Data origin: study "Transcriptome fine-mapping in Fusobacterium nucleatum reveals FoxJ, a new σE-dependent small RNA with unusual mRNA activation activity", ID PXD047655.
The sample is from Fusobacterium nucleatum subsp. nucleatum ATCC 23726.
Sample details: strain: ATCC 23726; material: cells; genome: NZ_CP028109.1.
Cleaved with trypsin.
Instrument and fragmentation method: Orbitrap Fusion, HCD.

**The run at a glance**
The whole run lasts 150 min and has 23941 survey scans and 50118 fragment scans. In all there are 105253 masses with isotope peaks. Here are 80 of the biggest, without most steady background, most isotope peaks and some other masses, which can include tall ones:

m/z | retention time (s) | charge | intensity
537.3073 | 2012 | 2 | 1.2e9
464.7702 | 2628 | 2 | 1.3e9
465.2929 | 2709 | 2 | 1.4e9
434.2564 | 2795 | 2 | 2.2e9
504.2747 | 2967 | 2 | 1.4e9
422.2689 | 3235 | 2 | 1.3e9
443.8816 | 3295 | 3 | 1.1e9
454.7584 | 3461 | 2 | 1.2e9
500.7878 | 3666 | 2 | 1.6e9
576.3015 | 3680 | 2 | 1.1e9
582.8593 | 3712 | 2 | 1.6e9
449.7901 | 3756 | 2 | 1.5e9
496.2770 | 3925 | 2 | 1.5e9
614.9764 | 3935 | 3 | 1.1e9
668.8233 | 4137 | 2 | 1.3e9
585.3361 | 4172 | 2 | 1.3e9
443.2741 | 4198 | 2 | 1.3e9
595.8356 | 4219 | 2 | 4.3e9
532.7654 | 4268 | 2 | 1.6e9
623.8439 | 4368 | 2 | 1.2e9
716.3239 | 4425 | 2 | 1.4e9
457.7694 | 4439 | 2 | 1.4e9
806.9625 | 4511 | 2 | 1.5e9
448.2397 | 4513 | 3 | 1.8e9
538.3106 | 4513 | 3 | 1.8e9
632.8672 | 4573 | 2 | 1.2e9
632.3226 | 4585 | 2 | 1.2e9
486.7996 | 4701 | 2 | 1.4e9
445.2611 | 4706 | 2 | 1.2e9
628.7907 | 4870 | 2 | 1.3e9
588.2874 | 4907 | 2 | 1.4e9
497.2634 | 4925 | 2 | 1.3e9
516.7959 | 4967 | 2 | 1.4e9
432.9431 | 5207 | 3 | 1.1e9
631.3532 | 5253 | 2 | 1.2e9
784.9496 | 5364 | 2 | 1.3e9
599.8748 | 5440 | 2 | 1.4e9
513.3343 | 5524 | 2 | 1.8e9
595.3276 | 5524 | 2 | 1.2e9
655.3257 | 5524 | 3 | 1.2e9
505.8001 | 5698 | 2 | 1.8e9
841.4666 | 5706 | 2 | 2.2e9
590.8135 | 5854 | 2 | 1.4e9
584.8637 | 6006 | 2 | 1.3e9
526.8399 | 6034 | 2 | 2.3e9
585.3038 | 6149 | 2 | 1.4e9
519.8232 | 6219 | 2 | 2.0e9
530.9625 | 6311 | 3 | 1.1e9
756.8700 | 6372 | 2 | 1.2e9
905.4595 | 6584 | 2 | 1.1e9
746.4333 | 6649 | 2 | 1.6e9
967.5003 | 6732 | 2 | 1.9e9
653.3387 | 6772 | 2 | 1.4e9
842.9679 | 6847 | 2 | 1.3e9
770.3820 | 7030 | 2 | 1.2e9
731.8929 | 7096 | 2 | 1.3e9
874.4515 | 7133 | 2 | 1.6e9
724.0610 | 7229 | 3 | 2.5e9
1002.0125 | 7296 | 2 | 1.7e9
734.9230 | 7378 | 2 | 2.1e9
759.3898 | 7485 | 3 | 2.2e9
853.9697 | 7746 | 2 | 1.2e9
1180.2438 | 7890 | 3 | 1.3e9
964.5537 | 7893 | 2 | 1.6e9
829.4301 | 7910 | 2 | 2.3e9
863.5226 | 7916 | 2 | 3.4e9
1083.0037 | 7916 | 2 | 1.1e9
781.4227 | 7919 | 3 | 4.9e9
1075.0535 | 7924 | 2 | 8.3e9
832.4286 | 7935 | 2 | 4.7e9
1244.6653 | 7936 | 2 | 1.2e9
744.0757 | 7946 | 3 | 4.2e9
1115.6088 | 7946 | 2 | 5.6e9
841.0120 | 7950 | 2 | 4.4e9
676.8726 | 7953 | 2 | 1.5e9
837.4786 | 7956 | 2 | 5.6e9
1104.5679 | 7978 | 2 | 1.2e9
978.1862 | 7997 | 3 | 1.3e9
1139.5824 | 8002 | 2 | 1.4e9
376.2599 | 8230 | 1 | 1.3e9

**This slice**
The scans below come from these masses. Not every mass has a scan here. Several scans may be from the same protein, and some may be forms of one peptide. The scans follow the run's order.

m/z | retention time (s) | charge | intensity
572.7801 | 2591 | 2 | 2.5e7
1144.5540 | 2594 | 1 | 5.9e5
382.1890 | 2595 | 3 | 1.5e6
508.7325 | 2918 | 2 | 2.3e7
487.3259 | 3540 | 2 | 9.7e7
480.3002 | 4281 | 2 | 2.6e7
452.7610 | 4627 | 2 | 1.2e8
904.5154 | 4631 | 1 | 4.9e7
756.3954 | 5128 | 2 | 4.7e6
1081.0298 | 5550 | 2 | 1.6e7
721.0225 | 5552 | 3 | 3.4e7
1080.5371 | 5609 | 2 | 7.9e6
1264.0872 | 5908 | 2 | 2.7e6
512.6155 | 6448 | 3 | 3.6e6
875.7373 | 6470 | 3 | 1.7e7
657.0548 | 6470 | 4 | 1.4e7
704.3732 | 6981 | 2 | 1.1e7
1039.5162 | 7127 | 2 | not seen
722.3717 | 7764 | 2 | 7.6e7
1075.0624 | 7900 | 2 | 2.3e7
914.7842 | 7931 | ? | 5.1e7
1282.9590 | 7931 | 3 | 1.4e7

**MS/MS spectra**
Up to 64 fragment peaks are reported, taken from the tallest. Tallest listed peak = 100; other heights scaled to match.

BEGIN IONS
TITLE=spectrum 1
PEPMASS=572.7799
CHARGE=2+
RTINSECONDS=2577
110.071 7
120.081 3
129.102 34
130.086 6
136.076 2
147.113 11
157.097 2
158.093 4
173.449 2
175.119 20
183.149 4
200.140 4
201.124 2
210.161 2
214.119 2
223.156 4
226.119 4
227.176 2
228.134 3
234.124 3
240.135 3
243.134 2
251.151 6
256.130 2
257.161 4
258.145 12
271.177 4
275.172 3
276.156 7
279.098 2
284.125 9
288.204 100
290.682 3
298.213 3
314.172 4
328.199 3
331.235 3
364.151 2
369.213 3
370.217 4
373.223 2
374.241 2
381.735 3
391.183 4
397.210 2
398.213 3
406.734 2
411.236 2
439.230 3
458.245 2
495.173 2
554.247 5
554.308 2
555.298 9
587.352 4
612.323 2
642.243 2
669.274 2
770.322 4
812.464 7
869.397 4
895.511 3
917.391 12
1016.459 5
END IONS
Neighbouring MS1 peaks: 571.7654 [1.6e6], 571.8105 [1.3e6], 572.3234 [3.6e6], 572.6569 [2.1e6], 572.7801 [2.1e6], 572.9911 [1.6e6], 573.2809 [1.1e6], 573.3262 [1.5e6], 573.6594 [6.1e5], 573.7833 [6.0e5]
Sequences that fit:
  KVFTDYDEK, 0.99
Annotated peaks: 147.113 y1 | 276.156 y2 | 391.183 y3 | 554.247 y4 | 669.274 y5 | 770.322 y6 | 917.391 y7 | 1016.459 y8 | 869.397 b7 | 129.102 y1-H2O | 130.086 y1-NH3 | 258.145 y2-H2O | 210.161 b2-H2O | 364.151 int FTD | 495.173 int TDYD | 120.081 immonium F | 136.076 immonium Y

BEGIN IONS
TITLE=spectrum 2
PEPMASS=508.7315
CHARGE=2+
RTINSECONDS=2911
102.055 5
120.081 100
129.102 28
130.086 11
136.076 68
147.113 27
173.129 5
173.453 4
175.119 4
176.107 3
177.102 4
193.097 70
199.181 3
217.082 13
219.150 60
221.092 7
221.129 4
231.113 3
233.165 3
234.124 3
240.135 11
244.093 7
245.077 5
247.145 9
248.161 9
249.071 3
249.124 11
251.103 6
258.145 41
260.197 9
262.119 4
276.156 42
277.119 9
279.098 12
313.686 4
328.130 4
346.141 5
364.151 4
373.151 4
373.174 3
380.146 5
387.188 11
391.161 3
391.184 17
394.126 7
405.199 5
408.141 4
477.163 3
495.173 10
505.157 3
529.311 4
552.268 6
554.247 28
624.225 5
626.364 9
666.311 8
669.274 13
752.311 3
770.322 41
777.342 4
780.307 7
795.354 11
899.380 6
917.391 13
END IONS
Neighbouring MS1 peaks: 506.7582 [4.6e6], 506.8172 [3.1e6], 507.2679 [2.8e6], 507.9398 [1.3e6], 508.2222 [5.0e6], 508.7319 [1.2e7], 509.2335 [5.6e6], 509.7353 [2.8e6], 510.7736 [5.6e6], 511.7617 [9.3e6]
Compared with scan 1, the neutral mass is about 128.10 Da lighter. The peaks in common include scan 1's y1, y2, y3, y4, y5, y6 and y7.
Sequences that fit:
  VFTDYDEK, 0.99
Annotated peaks: 147.113 y1 | 276.156 y2 | 391.184 y3 | 554.247 y4 | 669.274 y5 | 770.322 y6 | 917.391 y7 | 247.145 b2 | 129.102 y1-H2O | 130.086 y1-NH3 | 258.145 y2-H2O | 373.174 y3-H2O | 752.311 y6-H2O | 899.380 y7-H2O | 219.150 a2 | 217.082 int TD | 221.129 int FT-CO | 231.113 int FT-H2O | 245.077 int DE | 249.124 int FT | 251.103 int DY-CO | 279.098 int DY | 346.141 int FTD-H2O | 364.151 int FTD | 380.146 int TDY | 394.126 int DYD | 408.141 int YDE | 495.173 int TDYD | 102.055 immonium E | 120.081 immonium F | 136.076 immonium Y
Probable co-eluting peptide: GYENFEEK (2+), giving 221.092 b2 | 405.199 y3 | 552.268 y4 | 666.311 y5 | 795.354 y6

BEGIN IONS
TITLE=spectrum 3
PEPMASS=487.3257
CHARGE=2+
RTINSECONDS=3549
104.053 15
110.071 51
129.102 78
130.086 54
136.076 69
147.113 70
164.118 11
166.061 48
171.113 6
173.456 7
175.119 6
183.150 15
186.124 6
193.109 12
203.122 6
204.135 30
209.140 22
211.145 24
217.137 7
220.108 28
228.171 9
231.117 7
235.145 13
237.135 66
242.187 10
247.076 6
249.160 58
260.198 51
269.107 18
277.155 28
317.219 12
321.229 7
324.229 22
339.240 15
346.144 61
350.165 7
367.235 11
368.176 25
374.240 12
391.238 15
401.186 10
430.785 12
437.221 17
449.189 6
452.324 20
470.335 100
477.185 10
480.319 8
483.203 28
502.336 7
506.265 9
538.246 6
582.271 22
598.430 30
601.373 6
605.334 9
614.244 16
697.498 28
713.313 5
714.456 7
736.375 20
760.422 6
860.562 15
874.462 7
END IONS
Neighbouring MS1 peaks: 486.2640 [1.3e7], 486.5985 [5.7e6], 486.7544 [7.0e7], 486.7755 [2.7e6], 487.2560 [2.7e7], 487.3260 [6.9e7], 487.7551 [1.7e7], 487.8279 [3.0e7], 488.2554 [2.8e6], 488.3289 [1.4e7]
Sequences that fit:
  IYVKPILK, 0.99
Annotated peaks: 147.113 y1 | 260.198 y2 | 470.335 y4 | 598.430 y5 | 697.498 y6 | 860.562 y7 | 430.785 y7++ | 277.155 b2 | 601.373 b5 | 714.456 b6 | 129.102 y1-H2O | 130.086 y1-NH3 | 242.187 y2-H2O | 452.324 y4-H2O | 249.160 a2 | 324.229 int PIL | 339.240 int KPI | 136.076 immonium Y
Probable co-eluting peptide: VHMVDMIK (2+), giving 237.135 b2 | 368.176 b3 | 391.238 y3 | 506.265 y4 | 582.271 b5 | 605.334 y5 | 713.313 b6 | 736.375 y6

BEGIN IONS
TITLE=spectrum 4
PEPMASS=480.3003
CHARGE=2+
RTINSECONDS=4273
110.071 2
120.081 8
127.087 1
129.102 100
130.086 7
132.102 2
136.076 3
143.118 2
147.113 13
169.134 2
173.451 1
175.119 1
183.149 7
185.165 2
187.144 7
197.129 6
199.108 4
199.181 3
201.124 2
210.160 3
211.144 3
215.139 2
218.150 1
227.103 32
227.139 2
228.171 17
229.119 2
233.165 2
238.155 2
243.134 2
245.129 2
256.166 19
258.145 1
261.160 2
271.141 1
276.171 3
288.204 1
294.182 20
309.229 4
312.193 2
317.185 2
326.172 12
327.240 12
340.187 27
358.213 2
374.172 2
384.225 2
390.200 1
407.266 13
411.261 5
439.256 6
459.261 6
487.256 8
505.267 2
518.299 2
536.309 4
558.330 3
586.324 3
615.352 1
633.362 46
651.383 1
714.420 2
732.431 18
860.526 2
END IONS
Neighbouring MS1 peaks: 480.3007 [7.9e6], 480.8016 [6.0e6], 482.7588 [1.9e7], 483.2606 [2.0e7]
Sequences that fit:
  VKVPEIFK, 0.99
Annotated peaks: 147.113 y1 | 294.182 y2 | 407.266 y3 | 536.309 y4 | 633.362 y5 | 317.185 y5++ | 732.431 y6 | 860.526 y7 | 228.171 b2 | 327.240 b3 | 129.102 y1-H2O | 130.086 y1-NH3 | 276.171 y2-H2O | 518.299 y4-H2O | 615.352 y5-H2O | 714.420 y6-H2O | 210.160 b2-H2O | 211.144 b2-NH3 | 309.229 b3-H2O | 326.172 int VPE | 340.187 int PEI | 390.200 int EIF | 439.256 int VPEI | 487.256 int PEIF | 120.081 immonium F

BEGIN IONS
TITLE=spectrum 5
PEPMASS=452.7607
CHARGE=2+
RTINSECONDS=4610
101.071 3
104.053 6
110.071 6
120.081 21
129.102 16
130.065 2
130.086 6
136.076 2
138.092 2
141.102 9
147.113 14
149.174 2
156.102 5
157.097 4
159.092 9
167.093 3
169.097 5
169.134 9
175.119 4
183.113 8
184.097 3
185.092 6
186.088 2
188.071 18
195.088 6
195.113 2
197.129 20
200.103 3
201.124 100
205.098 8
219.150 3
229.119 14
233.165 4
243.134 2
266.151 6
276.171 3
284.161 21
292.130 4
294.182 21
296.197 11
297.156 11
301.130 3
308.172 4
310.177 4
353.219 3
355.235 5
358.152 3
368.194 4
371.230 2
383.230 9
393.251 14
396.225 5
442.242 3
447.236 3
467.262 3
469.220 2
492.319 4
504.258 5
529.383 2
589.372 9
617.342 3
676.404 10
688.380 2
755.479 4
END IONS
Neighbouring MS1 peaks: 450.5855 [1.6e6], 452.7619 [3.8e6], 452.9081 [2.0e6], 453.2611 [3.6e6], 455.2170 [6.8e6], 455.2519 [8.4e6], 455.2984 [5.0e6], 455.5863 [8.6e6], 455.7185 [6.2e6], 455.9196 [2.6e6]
Sequences that fit:
  DLSPVVFK, 0.99
Annotated peaks: 147.113 y1 | 294.182 y2 | 393.251 y3 | 492.319 y4 | 589.372 y5 | 676.404 y6 | 229.119 b2 | 129.102 y1-H2O | 130.086 y1-NH3 | 276.171 y2-H2O | 201.124 a2 | 157.097 int SP-CO | 169.134 int PV-CO | 185.092 int SP | 197.129 int PV | 266.151 int SPV-H2O | 284.161 int SPV | 296.197 int PVV | 383.230 int SPVV | 120.081 immonium F

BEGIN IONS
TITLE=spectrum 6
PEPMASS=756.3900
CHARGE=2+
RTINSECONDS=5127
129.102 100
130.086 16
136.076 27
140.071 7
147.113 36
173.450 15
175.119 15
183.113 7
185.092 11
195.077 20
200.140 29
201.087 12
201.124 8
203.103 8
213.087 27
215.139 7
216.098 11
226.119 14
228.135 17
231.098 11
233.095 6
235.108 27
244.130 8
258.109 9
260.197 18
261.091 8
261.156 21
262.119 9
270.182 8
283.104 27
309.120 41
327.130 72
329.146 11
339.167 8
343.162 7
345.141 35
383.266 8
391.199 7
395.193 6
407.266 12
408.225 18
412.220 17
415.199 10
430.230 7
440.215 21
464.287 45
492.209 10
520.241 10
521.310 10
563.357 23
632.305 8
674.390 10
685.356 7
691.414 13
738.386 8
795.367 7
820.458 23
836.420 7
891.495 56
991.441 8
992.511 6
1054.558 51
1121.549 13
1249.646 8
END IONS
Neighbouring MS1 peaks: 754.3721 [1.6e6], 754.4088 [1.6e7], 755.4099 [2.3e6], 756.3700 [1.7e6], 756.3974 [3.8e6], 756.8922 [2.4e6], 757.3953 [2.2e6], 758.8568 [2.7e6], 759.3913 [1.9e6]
Sequences that fit:
  ETNLYAEQVGFIK, 0.99
Annotated peaks: 147.113 y1 | 260.197 y2 | 407.266 y3 | 464.287 y4 | 563.357 y5 | 691.414 y6 | 820.458 y7 | 891.495 y8 | 1054.558 y9 | 231.098 b2 | 345.141 b3 | 129.102 y1-H2O | 130.086 y1-NH3 | 674.390 y6-NH3 | 213.087 b2-H2O | 327.130 b3-H2O | 440.215 b4-H2O | 203.103 a2 | 200.140 int NL-CO | 201.087 int AE | 216.098 int TN | 228.135 int NL | 235.108 int YA | 258.109 int EQ | 329.146 int AEQ | 391.199 int NLY | 492.209 int YAEQ | 136.076 immonium Y

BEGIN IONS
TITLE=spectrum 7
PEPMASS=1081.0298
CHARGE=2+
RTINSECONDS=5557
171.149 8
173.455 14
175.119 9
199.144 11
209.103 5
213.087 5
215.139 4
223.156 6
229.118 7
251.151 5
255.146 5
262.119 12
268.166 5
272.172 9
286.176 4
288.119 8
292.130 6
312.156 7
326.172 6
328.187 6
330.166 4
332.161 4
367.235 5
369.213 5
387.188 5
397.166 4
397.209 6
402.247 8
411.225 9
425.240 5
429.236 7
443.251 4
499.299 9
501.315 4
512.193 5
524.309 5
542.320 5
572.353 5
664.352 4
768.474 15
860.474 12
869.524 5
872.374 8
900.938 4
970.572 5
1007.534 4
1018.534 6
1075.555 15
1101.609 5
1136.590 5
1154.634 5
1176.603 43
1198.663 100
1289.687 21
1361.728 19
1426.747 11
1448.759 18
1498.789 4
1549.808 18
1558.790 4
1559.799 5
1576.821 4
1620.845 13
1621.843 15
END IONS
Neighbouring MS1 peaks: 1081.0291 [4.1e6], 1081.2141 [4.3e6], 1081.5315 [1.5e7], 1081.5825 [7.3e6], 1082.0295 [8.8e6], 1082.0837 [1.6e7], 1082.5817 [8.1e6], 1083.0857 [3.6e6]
Sequences that fit:
  FNVN(+0.98)GMAHITGGGLYENLPR, 0.85
  other, 0.15
Annotated peaks: 175.119 y1 | 272.172 y2 | 499.299 y4 | 1018.534 y9 | 1075.555 y10 | 1176.603 y11 | 1289.687 y12 | 1426.747 y13 | 900.938 y17++ | 262.119 b2 | 872.374 b8 | 255.146 y2-NH3 | 397.166 int GMAH

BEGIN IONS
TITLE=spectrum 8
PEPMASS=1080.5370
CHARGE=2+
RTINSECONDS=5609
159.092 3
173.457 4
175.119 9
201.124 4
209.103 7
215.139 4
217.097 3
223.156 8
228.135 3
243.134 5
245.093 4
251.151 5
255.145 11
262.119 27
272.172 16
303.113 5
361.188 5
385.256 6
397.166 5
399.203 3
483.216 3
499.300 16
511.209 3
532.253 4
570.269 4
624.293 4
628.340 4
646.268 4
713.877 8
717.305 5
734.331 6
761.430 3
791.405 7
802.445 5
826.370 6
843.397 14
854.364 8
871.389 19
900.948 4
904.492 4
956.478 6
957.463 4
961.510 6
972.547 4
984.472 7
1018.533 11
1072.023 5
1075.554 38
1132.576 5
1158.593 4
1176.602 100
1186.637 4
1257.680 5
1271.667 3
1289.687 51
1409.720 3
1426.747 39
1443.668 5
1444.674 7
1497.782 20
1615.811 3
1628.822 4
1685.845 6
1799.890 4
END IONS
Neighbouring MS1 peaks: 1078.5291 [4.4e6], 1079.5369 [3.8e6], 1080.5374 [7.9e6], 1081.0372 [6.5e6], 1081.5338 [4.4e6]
Relative to scan 7, the neutral mass is about 0.99 Da lighter. Shared peaks include scan 7's y1, y2, y4, y9, y10, y11, y12 and y13. Shifted by that mass: scan 7's b8 to 871.389.
Sequences that fit:
  FNVNGMAHITGGGLYENLPR, 0.99
Annotated peaks: 175.119 y1 | 272.172 y2 | 385.256 y3 | 499.300 y4 | 628.340 y5 | 791.405 y6 | 904.492 y7 | 961.510 y8 | 1018.533 y9 | 1075.554 y10 | 1176.602 y11 | 1289.687 y12 | 1426.747 y13 | 713.877 y13++ | 1497.782 y14 | 1628.822 y15 | 1685.845 y16 | 1799.890 y17 | 262.119 b2 | 361.188 b3 | 532.253 b5 | 734.331 b7 | 871.389 b8 | 984.472 b9 | 255.145 y2-NH3 | 1158.593 y11-H2O | 1271.667 y12-H2O | 1409.720 y13-NH3 | 245.093 b2-NH3 | 646.268 b6-NH3 | 717.305 b7-NH3 | 854.364 b8-NH3 | 843.397 a8 | 956.478 a9 | 1072.023 precursor-NH3++ | 209.103 int AH | 215.139 int IT | 223.156 int HI-CO | 228.135 int NL | 251.151 int HI | 303.113 int NGM | 397.166 int GMAH

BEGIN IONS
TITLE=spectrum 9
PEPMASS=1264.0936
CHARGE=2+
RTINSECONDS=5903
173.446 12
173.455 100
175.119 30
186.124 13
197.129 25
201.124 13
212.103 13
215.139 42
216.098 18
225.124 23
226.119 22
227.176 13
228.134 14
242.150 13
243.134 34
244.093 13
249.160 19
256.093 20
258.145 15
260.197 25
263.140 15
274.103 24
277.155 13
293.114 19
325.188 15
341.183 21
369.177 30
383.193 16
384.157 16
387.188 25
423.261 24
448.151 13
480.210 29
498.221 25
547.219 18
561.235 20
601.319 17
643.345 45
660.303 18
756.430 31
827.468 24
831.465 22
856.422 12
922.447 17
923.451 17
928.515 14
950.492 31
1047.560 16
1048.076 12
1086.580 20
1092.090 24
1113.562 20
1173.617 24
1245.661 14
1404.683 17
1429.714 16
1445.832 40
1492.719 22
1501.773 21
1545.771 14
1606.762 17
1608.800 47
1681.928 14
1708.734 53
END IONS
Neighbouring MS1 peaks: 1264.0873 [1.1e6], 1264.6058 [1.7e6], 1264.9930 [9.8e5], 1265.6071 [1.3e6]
Sequences that fit:
  ELESGIYENSC(+57.02)ASGTTALGYYLK isolated at M+1, 0.80
  ELESGIYEN(+0.98)SC(+57.02)ASGTTALGYYLK, 0.10
The extra dalton could be deamidation or an isotope peak.
Annotated peaks (top candidate): 260.197 y2 | 423.261 y3 | 643.345 y5 | 756.430 y6 | 827.468 y7 | 928.515 y8 | 1086.580 y10 | 1173.617 y11 | 1404.683 y13 | 243.134 b2 | 225.124 b2-H2O | 498.221 b5-H2O | 215.139 a2 | 216.098 int ASG | 242.150 int ALG | 256.093 int ESG-H2O | 258.145 int SGI | 274.103 int ESG | 384.157 int GYY | 387.188 int LESG

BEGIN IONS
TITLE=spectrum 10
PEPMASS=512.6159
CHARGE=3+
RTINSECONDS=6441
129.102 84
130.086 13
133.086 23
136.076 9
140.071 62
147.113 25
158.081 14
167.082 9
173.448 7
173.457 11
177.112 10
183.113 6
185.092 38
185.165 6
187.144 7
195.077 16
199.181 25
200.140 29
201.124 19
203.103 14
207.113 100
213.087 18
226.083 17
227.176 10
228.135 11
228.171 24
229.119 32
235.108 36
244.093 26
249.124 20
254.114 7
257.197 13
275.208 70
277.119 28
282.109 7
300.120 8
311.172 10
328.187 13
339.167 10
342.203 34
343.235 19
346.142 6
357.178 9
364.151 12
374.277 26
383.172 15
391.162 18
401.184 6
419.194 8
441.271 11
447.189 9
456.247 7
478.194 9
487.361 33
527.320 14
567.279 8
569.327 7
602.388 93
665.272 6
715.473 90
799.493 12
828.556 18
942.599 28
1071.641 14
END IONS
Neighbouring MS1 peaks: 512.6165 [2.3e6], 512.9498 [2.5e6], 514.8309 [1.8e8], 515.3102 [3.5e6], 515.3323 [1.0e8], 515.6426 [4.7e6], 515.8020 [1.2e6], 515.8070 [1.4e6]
Sequences that fit:
  ETSFENIIDLVKK, 0.99
Annotated peaks: 147.113 y1 | 275.208 y2 | 374.277 y3 | 487.361 y4 | 602.388 y5 | 715.473 y6 | 828.556 y7 | 942.599 y8 | 1071.641 y9 | 129.102 y1-H2O | 130.086 y1-NH3 | 257.197 y2-H2O | 527.320 y9-H2O++ | 213.087 b2-H2O | 300.120 b3-H2O | 447.189 b4-H2O | 203.103 a2 | 328.187 int DLV | 339.167 int ENI-H2O | 342.203 int IID | 346.142 int SFE-H2O | 357.178 int ENI | 364.151 int SFE | 391.162 int FEN | 441.271 int IDLV | 456.247 int NIID | 478.194 int SFEN

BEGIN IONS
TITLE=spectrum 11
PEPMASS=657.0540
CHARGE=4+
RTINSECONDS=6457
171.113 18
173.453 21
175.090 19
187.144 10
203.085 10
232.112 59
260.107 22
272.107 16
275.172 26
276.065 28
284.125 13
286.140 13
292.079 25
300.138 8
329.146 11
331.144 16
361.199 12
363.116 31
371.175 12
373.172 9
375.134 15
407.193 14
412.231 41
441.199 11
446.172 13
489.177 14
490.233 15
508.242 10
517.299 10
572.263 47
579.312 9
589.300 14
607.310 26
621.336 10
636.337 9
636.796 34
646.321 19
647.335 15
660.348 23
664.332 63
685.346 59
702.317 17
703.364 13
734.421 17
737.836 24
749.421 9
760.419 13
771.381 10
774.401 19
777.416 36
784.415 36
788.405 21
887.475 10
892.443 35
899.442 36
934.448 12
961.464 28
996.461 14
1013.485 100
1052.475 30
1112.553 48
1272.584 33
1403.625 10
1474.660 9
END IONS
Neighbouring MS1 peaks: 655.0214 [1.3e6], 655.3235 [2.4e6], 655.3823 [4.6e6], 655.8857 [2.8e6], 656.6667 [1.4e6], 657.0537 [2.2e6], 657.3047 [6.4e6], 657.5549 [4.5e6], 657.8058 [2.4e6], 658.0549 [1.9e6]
Sequences that fit:
  KYDTVGIDC(+57.02)VAMC(+57.02)VNDVLC(+57.02)HGAK, 0.99
Annotated peaks: 275.172 y3 | 412.231 y4 | 572.263 y5 | 685.346 y6 | 784.415 y7 | 899.442 y8 | 1013.485 y9 | 1112.553 y10 | 1272.584 y11 | 636.796 y11++ | 1403.625 y12 | 702.317 y12++ | 1474.660 y13 | 737.836 y13++ | 407.193 b3 | 508.242 b4 | 607.310 b5 | 664.332 b6 | 777.416 b7 | 892.443 b8 | 1052.475 b9 | 996.461 y9-NH3 | 490.233 b4-H2O | 589.300 b5-H2O | 646.321 b6-H2O | 579.312 a5 | 636.337 a6 | 749.421 a7 | 171.113 int GI | 175.090 int AM-CO | 203.085 int AM | 232.112 int C(+57.02)V-CO | 260.107 int C(+57.02)V | 276.065 int DC(+57.02) | 286.140 int GID | 292.079 int MC(+57.02) | 329.146 int VND | 331.144 int C(+57.02)VA | 363.116 int AMC(+57.02) | 373.172 int DTVG | 375.134 int DC(+57.02)V | 446.172 int GIDC(+57.02) | 489.177 int C(+57.02)VND

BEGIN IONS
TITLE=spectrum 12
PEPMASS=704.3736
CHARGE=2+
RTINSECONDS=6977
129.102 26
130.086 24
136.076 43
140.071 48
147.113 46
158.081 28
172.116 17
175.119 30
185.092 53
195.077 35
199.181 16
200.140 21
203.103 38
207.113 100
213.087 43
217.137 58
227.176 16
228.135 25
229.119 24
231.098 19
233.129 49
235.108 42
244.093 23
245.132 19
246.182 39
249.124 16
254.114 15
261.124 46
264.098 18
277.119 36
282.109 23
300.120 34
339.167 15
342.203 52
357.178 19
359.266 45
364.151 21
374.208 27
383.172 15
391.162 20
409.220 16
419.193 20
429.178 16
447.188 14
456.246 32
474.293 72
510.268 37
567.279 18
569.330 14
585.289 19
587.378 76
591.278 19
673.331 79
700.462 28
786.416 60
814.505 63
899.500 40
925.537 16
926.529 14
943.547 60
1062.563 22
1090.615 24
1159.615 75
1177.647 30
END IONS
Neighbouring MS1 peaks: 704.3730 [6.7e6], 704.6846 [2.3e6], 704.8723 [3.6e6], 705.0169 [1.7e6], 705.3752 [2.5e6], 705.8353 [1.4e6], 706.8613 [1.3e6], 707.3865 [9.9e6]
Relative to scan 10, this peptide measures about 128.09 Da lighter. The peaks in common include scan 10's y1. Moved by the same mass: scan 10's y3 to 246.182 (y2 here), y4 to 359.266 (y3 here), y5 to 474.293 (y4 here), y6 to 587.378 (y5 here), y7 to 700.462 (y6 here).
Sequences that fit:
  ETSFENIIDLVK, 0.99
Annotated peaks: 147.113 y1 | 246.182 y2 | 359.266 y3 | 474.293 y4 | 587.378 y5 | 700.462 y6 | 814.505 y7 | 943.547 y8 | 1090.615 y9 | 1177.647 y10 | 231.098 b2 | 129.102 y1-H2O | 130.086 y1-NH3 | 925.537 y8-H2O | 926.529 y8-NH3 | 213.087 b2-H2O | 300.120 b3-H2O | 447.188 b4-H2O | 203.103 a2 | 339.167 int ENI-H2O | 342.203 int IID | 357.178 int ENI | 364.151 int SFE | 391.162 int FEN | 456.246 int NIID
Probable co-eluting peptide: MLSFEGNTAPYLLYTYAR (3+), giving 175.119 y1 | 245.132 b2 | 409.220 y3 | 510.268 y4 | 673.331 y5 | 786.416 y6 | 899.500 y7 | 1062.563 y8 | 1159.615 y9

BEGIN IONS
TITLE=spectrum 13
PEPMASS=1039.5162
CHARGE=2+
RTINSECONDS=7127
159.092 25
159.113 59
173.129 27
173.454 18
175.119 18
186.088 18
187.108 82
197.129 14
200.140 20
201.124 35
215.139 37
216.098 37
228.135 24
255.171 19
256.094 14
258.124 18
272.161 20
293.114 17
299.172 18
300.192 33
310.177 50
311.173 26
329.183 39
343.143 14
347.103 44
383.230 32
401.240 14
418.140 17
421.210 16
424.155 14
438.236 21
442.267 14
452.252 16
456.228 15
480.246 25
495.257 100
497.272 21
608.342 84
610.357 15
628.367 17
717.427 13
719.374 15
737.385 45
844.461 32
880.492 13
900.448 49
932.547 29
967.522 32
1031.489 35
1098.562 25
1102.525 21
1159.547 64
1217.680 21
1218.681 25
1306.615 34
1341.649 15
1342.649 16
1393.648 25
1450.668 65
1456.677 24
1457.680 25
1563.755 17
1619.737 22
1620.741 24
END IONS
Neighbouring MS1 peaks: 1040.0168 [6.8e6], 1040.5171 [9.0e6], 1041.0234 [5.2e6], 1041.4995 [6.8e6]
Sequences that fit:
  SVLTNLGSFGAMYELGQYK, 0.99
Annotated peaks: 310.177 y2 | 438.236 y3 | 495.257 y4 | 608.342 y5 | 737.385 y6 | 900.448 y7 | 1031.489 y8 | 1102.525 y9 | 1159.547 y10 | 1306.615 y11 | 1393.648 y12 | 1450.668 y13 | 1563.755 y14 | 187.108 b2 | 300.192 b3 | 401.240 b4 | 628.367 b6 | 1341.649 b13 | 421.210 y3-NH3 | 719.374 y6-H2O | 383.230 b4-H2O | 497.272 b5-H2O | 610.357 b6-H2O | 159.113 a2 | 186.088 int GQ | 197.129 int LT-H2O | 200.140 int NL-CO | 215.139 int LT | 216.098 int TN | 228.135 int NL | 293.114 int YE | 299.172 int LGQ | 311.173 int LTN-H2O | 329.183 int LTN | 424.155 int MYE | 442.267 int LTNL | 1342.649 b13 isotope

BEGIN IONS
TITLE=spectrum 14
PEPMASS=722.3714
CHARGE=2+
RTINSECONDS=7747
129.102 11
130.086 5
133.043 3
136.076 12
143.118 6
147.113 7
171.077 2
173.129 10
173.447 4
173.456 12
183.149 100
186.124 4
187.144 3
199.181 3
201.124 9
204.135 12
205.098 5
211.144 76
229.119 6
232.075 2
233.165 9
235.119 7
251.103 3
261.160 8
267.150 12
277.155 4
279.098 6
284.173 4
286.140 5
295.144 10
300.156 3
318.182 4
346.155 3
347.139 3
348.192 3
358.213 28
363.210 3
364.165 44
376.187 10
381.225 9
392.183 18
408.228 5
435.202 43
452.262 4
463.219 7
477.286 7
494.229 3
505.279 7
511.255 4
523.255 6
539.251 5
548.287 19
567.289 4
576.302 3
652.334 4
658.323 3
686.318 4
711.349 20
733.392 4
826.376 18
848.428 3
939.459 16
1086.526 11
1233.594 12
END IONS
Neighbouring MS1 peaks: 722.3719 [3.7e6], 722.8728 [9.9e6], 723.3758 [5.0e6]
Sequences that fit:
  PLFFLDYLAC(+57.02)GK, 0.50
  PLFFLDYIAC(+57.02)GK, 0.50
Mass alone cannot separate the I and L versions.
Annotated peaks (top candidate): 147.113 y1 | 204.135 y2 | 364.165 y3 | 435.202 y4 | 548.287 y5 | 711.349 y6 | 826.376 y7 | 939.459 y8 | 1086.526 y9 | 1233.594 y10 | 211.144 b2 | 358.213 b3 | 505.279 b4 | 733.392 b6 | 129.102 y1-H2O | 130.086 y1-NH3 | 186.124 y2-H2O | 346.155 y3-H2O | 347.139 y3-NH3 | 183.149 a2 | 477.286 a4 | 201.124 int LD-CO | 229.119 int LD | 232.075 int AC(+57.02) | 233.165 int LF-CO | 251.103 int DY-CO | 261.160 int LF | 267.150 int FF-CO | 277.155 int YL | 279.098 int DY | 295.144 int FF | 348.192 int YLA | 376.187 int FLD | 392.183 int LDY | 408.228 int LFF | 463.219 int DYLA | 523.255 int FFLD | 539.251 int FLDY | 133.043 immonium C(cam) | 136.076 immonium Y

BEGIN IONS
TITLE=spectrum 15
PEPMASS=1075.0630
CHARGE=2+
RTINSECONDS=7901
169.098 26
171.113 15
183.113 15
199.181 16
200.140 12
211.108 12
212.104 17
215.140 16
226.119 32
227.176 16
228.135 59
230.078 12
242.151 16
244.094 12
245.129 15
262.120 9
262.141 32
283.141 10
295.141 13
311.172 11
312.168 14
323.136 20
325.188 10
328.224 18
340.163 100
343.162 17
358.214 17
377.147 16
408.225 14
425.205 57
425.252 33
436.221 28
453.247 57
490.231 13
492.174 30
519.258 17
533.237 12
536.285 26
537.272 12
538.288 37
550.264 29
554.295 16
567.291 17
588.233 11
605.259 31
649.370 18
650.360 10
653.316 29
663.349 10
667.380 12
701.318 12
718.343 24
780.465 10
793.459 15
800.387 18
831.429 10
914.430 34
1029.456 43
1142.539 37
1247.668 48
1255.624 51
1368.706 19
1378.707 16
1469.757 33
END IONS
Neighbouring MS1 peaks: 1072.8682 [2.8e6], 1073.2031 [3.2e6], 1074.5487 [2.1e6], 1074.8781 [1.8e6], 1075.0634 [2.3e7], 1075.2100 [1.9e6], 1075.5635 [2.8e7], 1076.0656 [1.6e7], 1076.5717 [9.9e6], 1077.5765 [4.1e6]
Sequences that fit:
  INPAGNITILIDNFDIYDK, 0.99
Annotated peaks: 262.141 y2 | 425.205 y3 | 538.288 y4 | 653.316 y5 | 800.387 y6 | 914.430 y7 | 1029.456 y8 | 1142.539 y9 | 1255.624 y10 | 1368.706 y11 | 1469.757 y12 | 228.135 b2 | 325.188 b3 | 453.247 b5 | 567.291 b6 | 211.108 b2-NH3 | 436.221 b5-NH3 | 550.264 b6-NH3 | 663.349 b7-NH3 | 200.140 a2 | 425.252 a5 | 169.098 int PA | 199.181 int IL-CO | 212.104 int NP | 215.140 int IT | 226.119 int PAG | 227.176 int IL | 230.078 int DN | 262.120 int NF | 283.141 int NPA | 328.224 int ITI | 340.163 int NPAG | 343.162 int IDN | 377.147 int DNF | 490.231 int IDNF | 492.174 int DNFD | 554.295 int PAGNIT

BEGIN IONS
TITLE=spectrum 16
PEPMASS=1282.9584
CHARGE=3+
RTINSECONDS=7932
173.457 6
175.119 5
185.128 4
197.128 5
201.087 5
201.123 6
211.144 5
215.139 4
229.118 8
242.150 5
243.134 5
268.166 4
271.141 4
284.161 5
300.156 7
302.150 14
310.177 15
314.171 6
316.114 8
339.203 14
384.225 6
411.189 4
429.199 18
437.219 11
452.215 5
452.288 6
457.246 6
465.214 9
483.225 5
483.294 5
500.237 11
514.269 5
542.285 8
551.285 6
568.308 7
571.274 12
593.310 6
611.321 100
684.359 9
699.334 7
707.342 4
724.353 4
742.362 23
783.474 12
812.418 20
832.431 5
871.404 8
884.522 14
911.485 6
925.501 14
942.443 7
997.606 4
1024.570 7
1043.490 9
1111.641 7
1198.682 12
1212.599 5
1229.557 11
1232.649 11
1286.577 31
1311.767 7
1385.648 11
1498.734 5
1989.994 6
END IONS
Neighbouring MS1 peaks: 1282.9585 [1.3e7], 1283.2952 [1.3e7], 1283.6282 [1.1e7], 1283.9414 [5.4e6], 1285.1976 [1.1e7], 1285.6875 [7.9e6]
Sequences that fit:
  LDAEIAAQLVSGVTEGC(+57.02)LQSYAALVGGETAEMPGFYK isolated at M+1, 0.95
  LDAEIAAQLVSGVTEGC(+57.02)LQ(+0.98)SYAALVGGETAEMPGFYK, 0.05
The extra dalton could be deamidation or an isotope peak.
Annotated peaks (top candidate): 310.177 y2 | 457.246 y3 | 514.269 y4 | 611.321 y5 | 742.362 y6 | 871.404 y7 | 942.443 y8 | 1043.490 y9 | 1229.557 y11 | 1286.577 y12 | 1385.648 y13 | 1498.734 y14 | 229.118 b2 | 300.156 b3 | 429.199 b4 | 542.285 b5 | 684.359 b7 | 812.418 b8 | 925.501 b9 | 1024.570 b10 | 411.189 b4-H2O | 201.123 a2 | 185.128 int IA | 201.087 int AE | 215.139 int EI-CO | 242.150 int QL | 243.134 int EI | 271.141 int AAQ | 302.150 int PGF | 314.171 int AEI | 316.114 int DAE | 384.225 int IAAQ | 465.214 int PGFY

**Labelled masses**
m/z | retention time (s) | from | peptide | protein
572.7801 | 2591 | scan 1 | KVFTDYDEK | purM
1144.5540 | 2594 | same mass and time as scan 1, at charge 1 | KVFTDYDEK | purM
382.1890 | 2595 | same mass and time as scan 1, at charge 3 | KVFTDYDEK | purM
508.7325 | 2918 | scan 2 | VFTDYDEK | purM
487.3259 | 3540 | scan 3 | IYVKPILK | purM
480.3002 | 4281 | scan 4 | VKVPEIFK | purM
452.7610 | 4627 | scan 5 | DLSPVVFK | purM
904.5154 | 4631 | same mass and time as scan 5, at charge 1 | DLSPVVFK | purM
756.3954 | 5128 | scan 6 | ETNLYAEQVGFIK | hisR
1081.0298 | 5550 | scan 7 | FNVN(+0.98)GMAHITGGGLYENLPR | purM
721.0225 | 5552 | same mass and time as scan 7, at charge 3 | FNVN(+0.98)GMAHITGGGLYENLPR | purM
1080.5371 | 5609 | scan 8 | FNVNGMAHITGGGLYENLPR | purM
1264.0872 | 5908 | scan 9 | ELESGIYENSC(+57.02)ASGTTALGYYLK isolated at M+1 (uncertain) | hisR
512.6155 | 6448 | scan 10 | ETSFENIIDLVKK | hisR
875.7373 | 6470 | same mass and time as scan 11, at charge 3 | KYDTVGIDC(+57.02)VAMC(+57.02)VNDVLC(+57.02)HGAK | purM
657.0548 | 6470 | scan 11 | KYDTVGIDC(+57.02)VAMC(+57.02)VNDVLC(+57.02)HGAK | purM
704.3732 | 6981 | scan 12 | ETSFENIIDLVK | hisR
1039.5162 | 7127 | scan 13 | SVLTNLGSFGAMYELGQYK | purM
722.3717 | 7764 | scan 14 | PLFFLDYLAC(+57.02)GK (I or L uncertain) | purM
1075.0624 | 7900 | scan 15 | INPAGNITILIDNFDIYDK | hisR
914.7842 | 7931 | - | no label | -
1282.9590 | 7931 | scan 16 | LDAEIAAQLVSGVTEGC(+57.02)LQSYAALVGGETAEMPGFYK isolated at M+1 | purM

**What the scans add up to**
- Scans 1, 2, 3, 4, 5, 7, 8, 11, 13, 14 and 16: 10 peptides of Phosphoribosylformylglycinamidine cyclo-ligase (purM, D5RA28). These scans cover residues 33-51, 74-145, 194-202, 224-231, 236-255, 260-267 and 270-277 of its 339 residues.
- Scans 6, 9, 10, 12 and 15: 5 peptides of Histidine racemase (hisR, D5RFM4). These scans cover residues 13-31, 43-55, 157-169 and 199-221 of its 263 residues.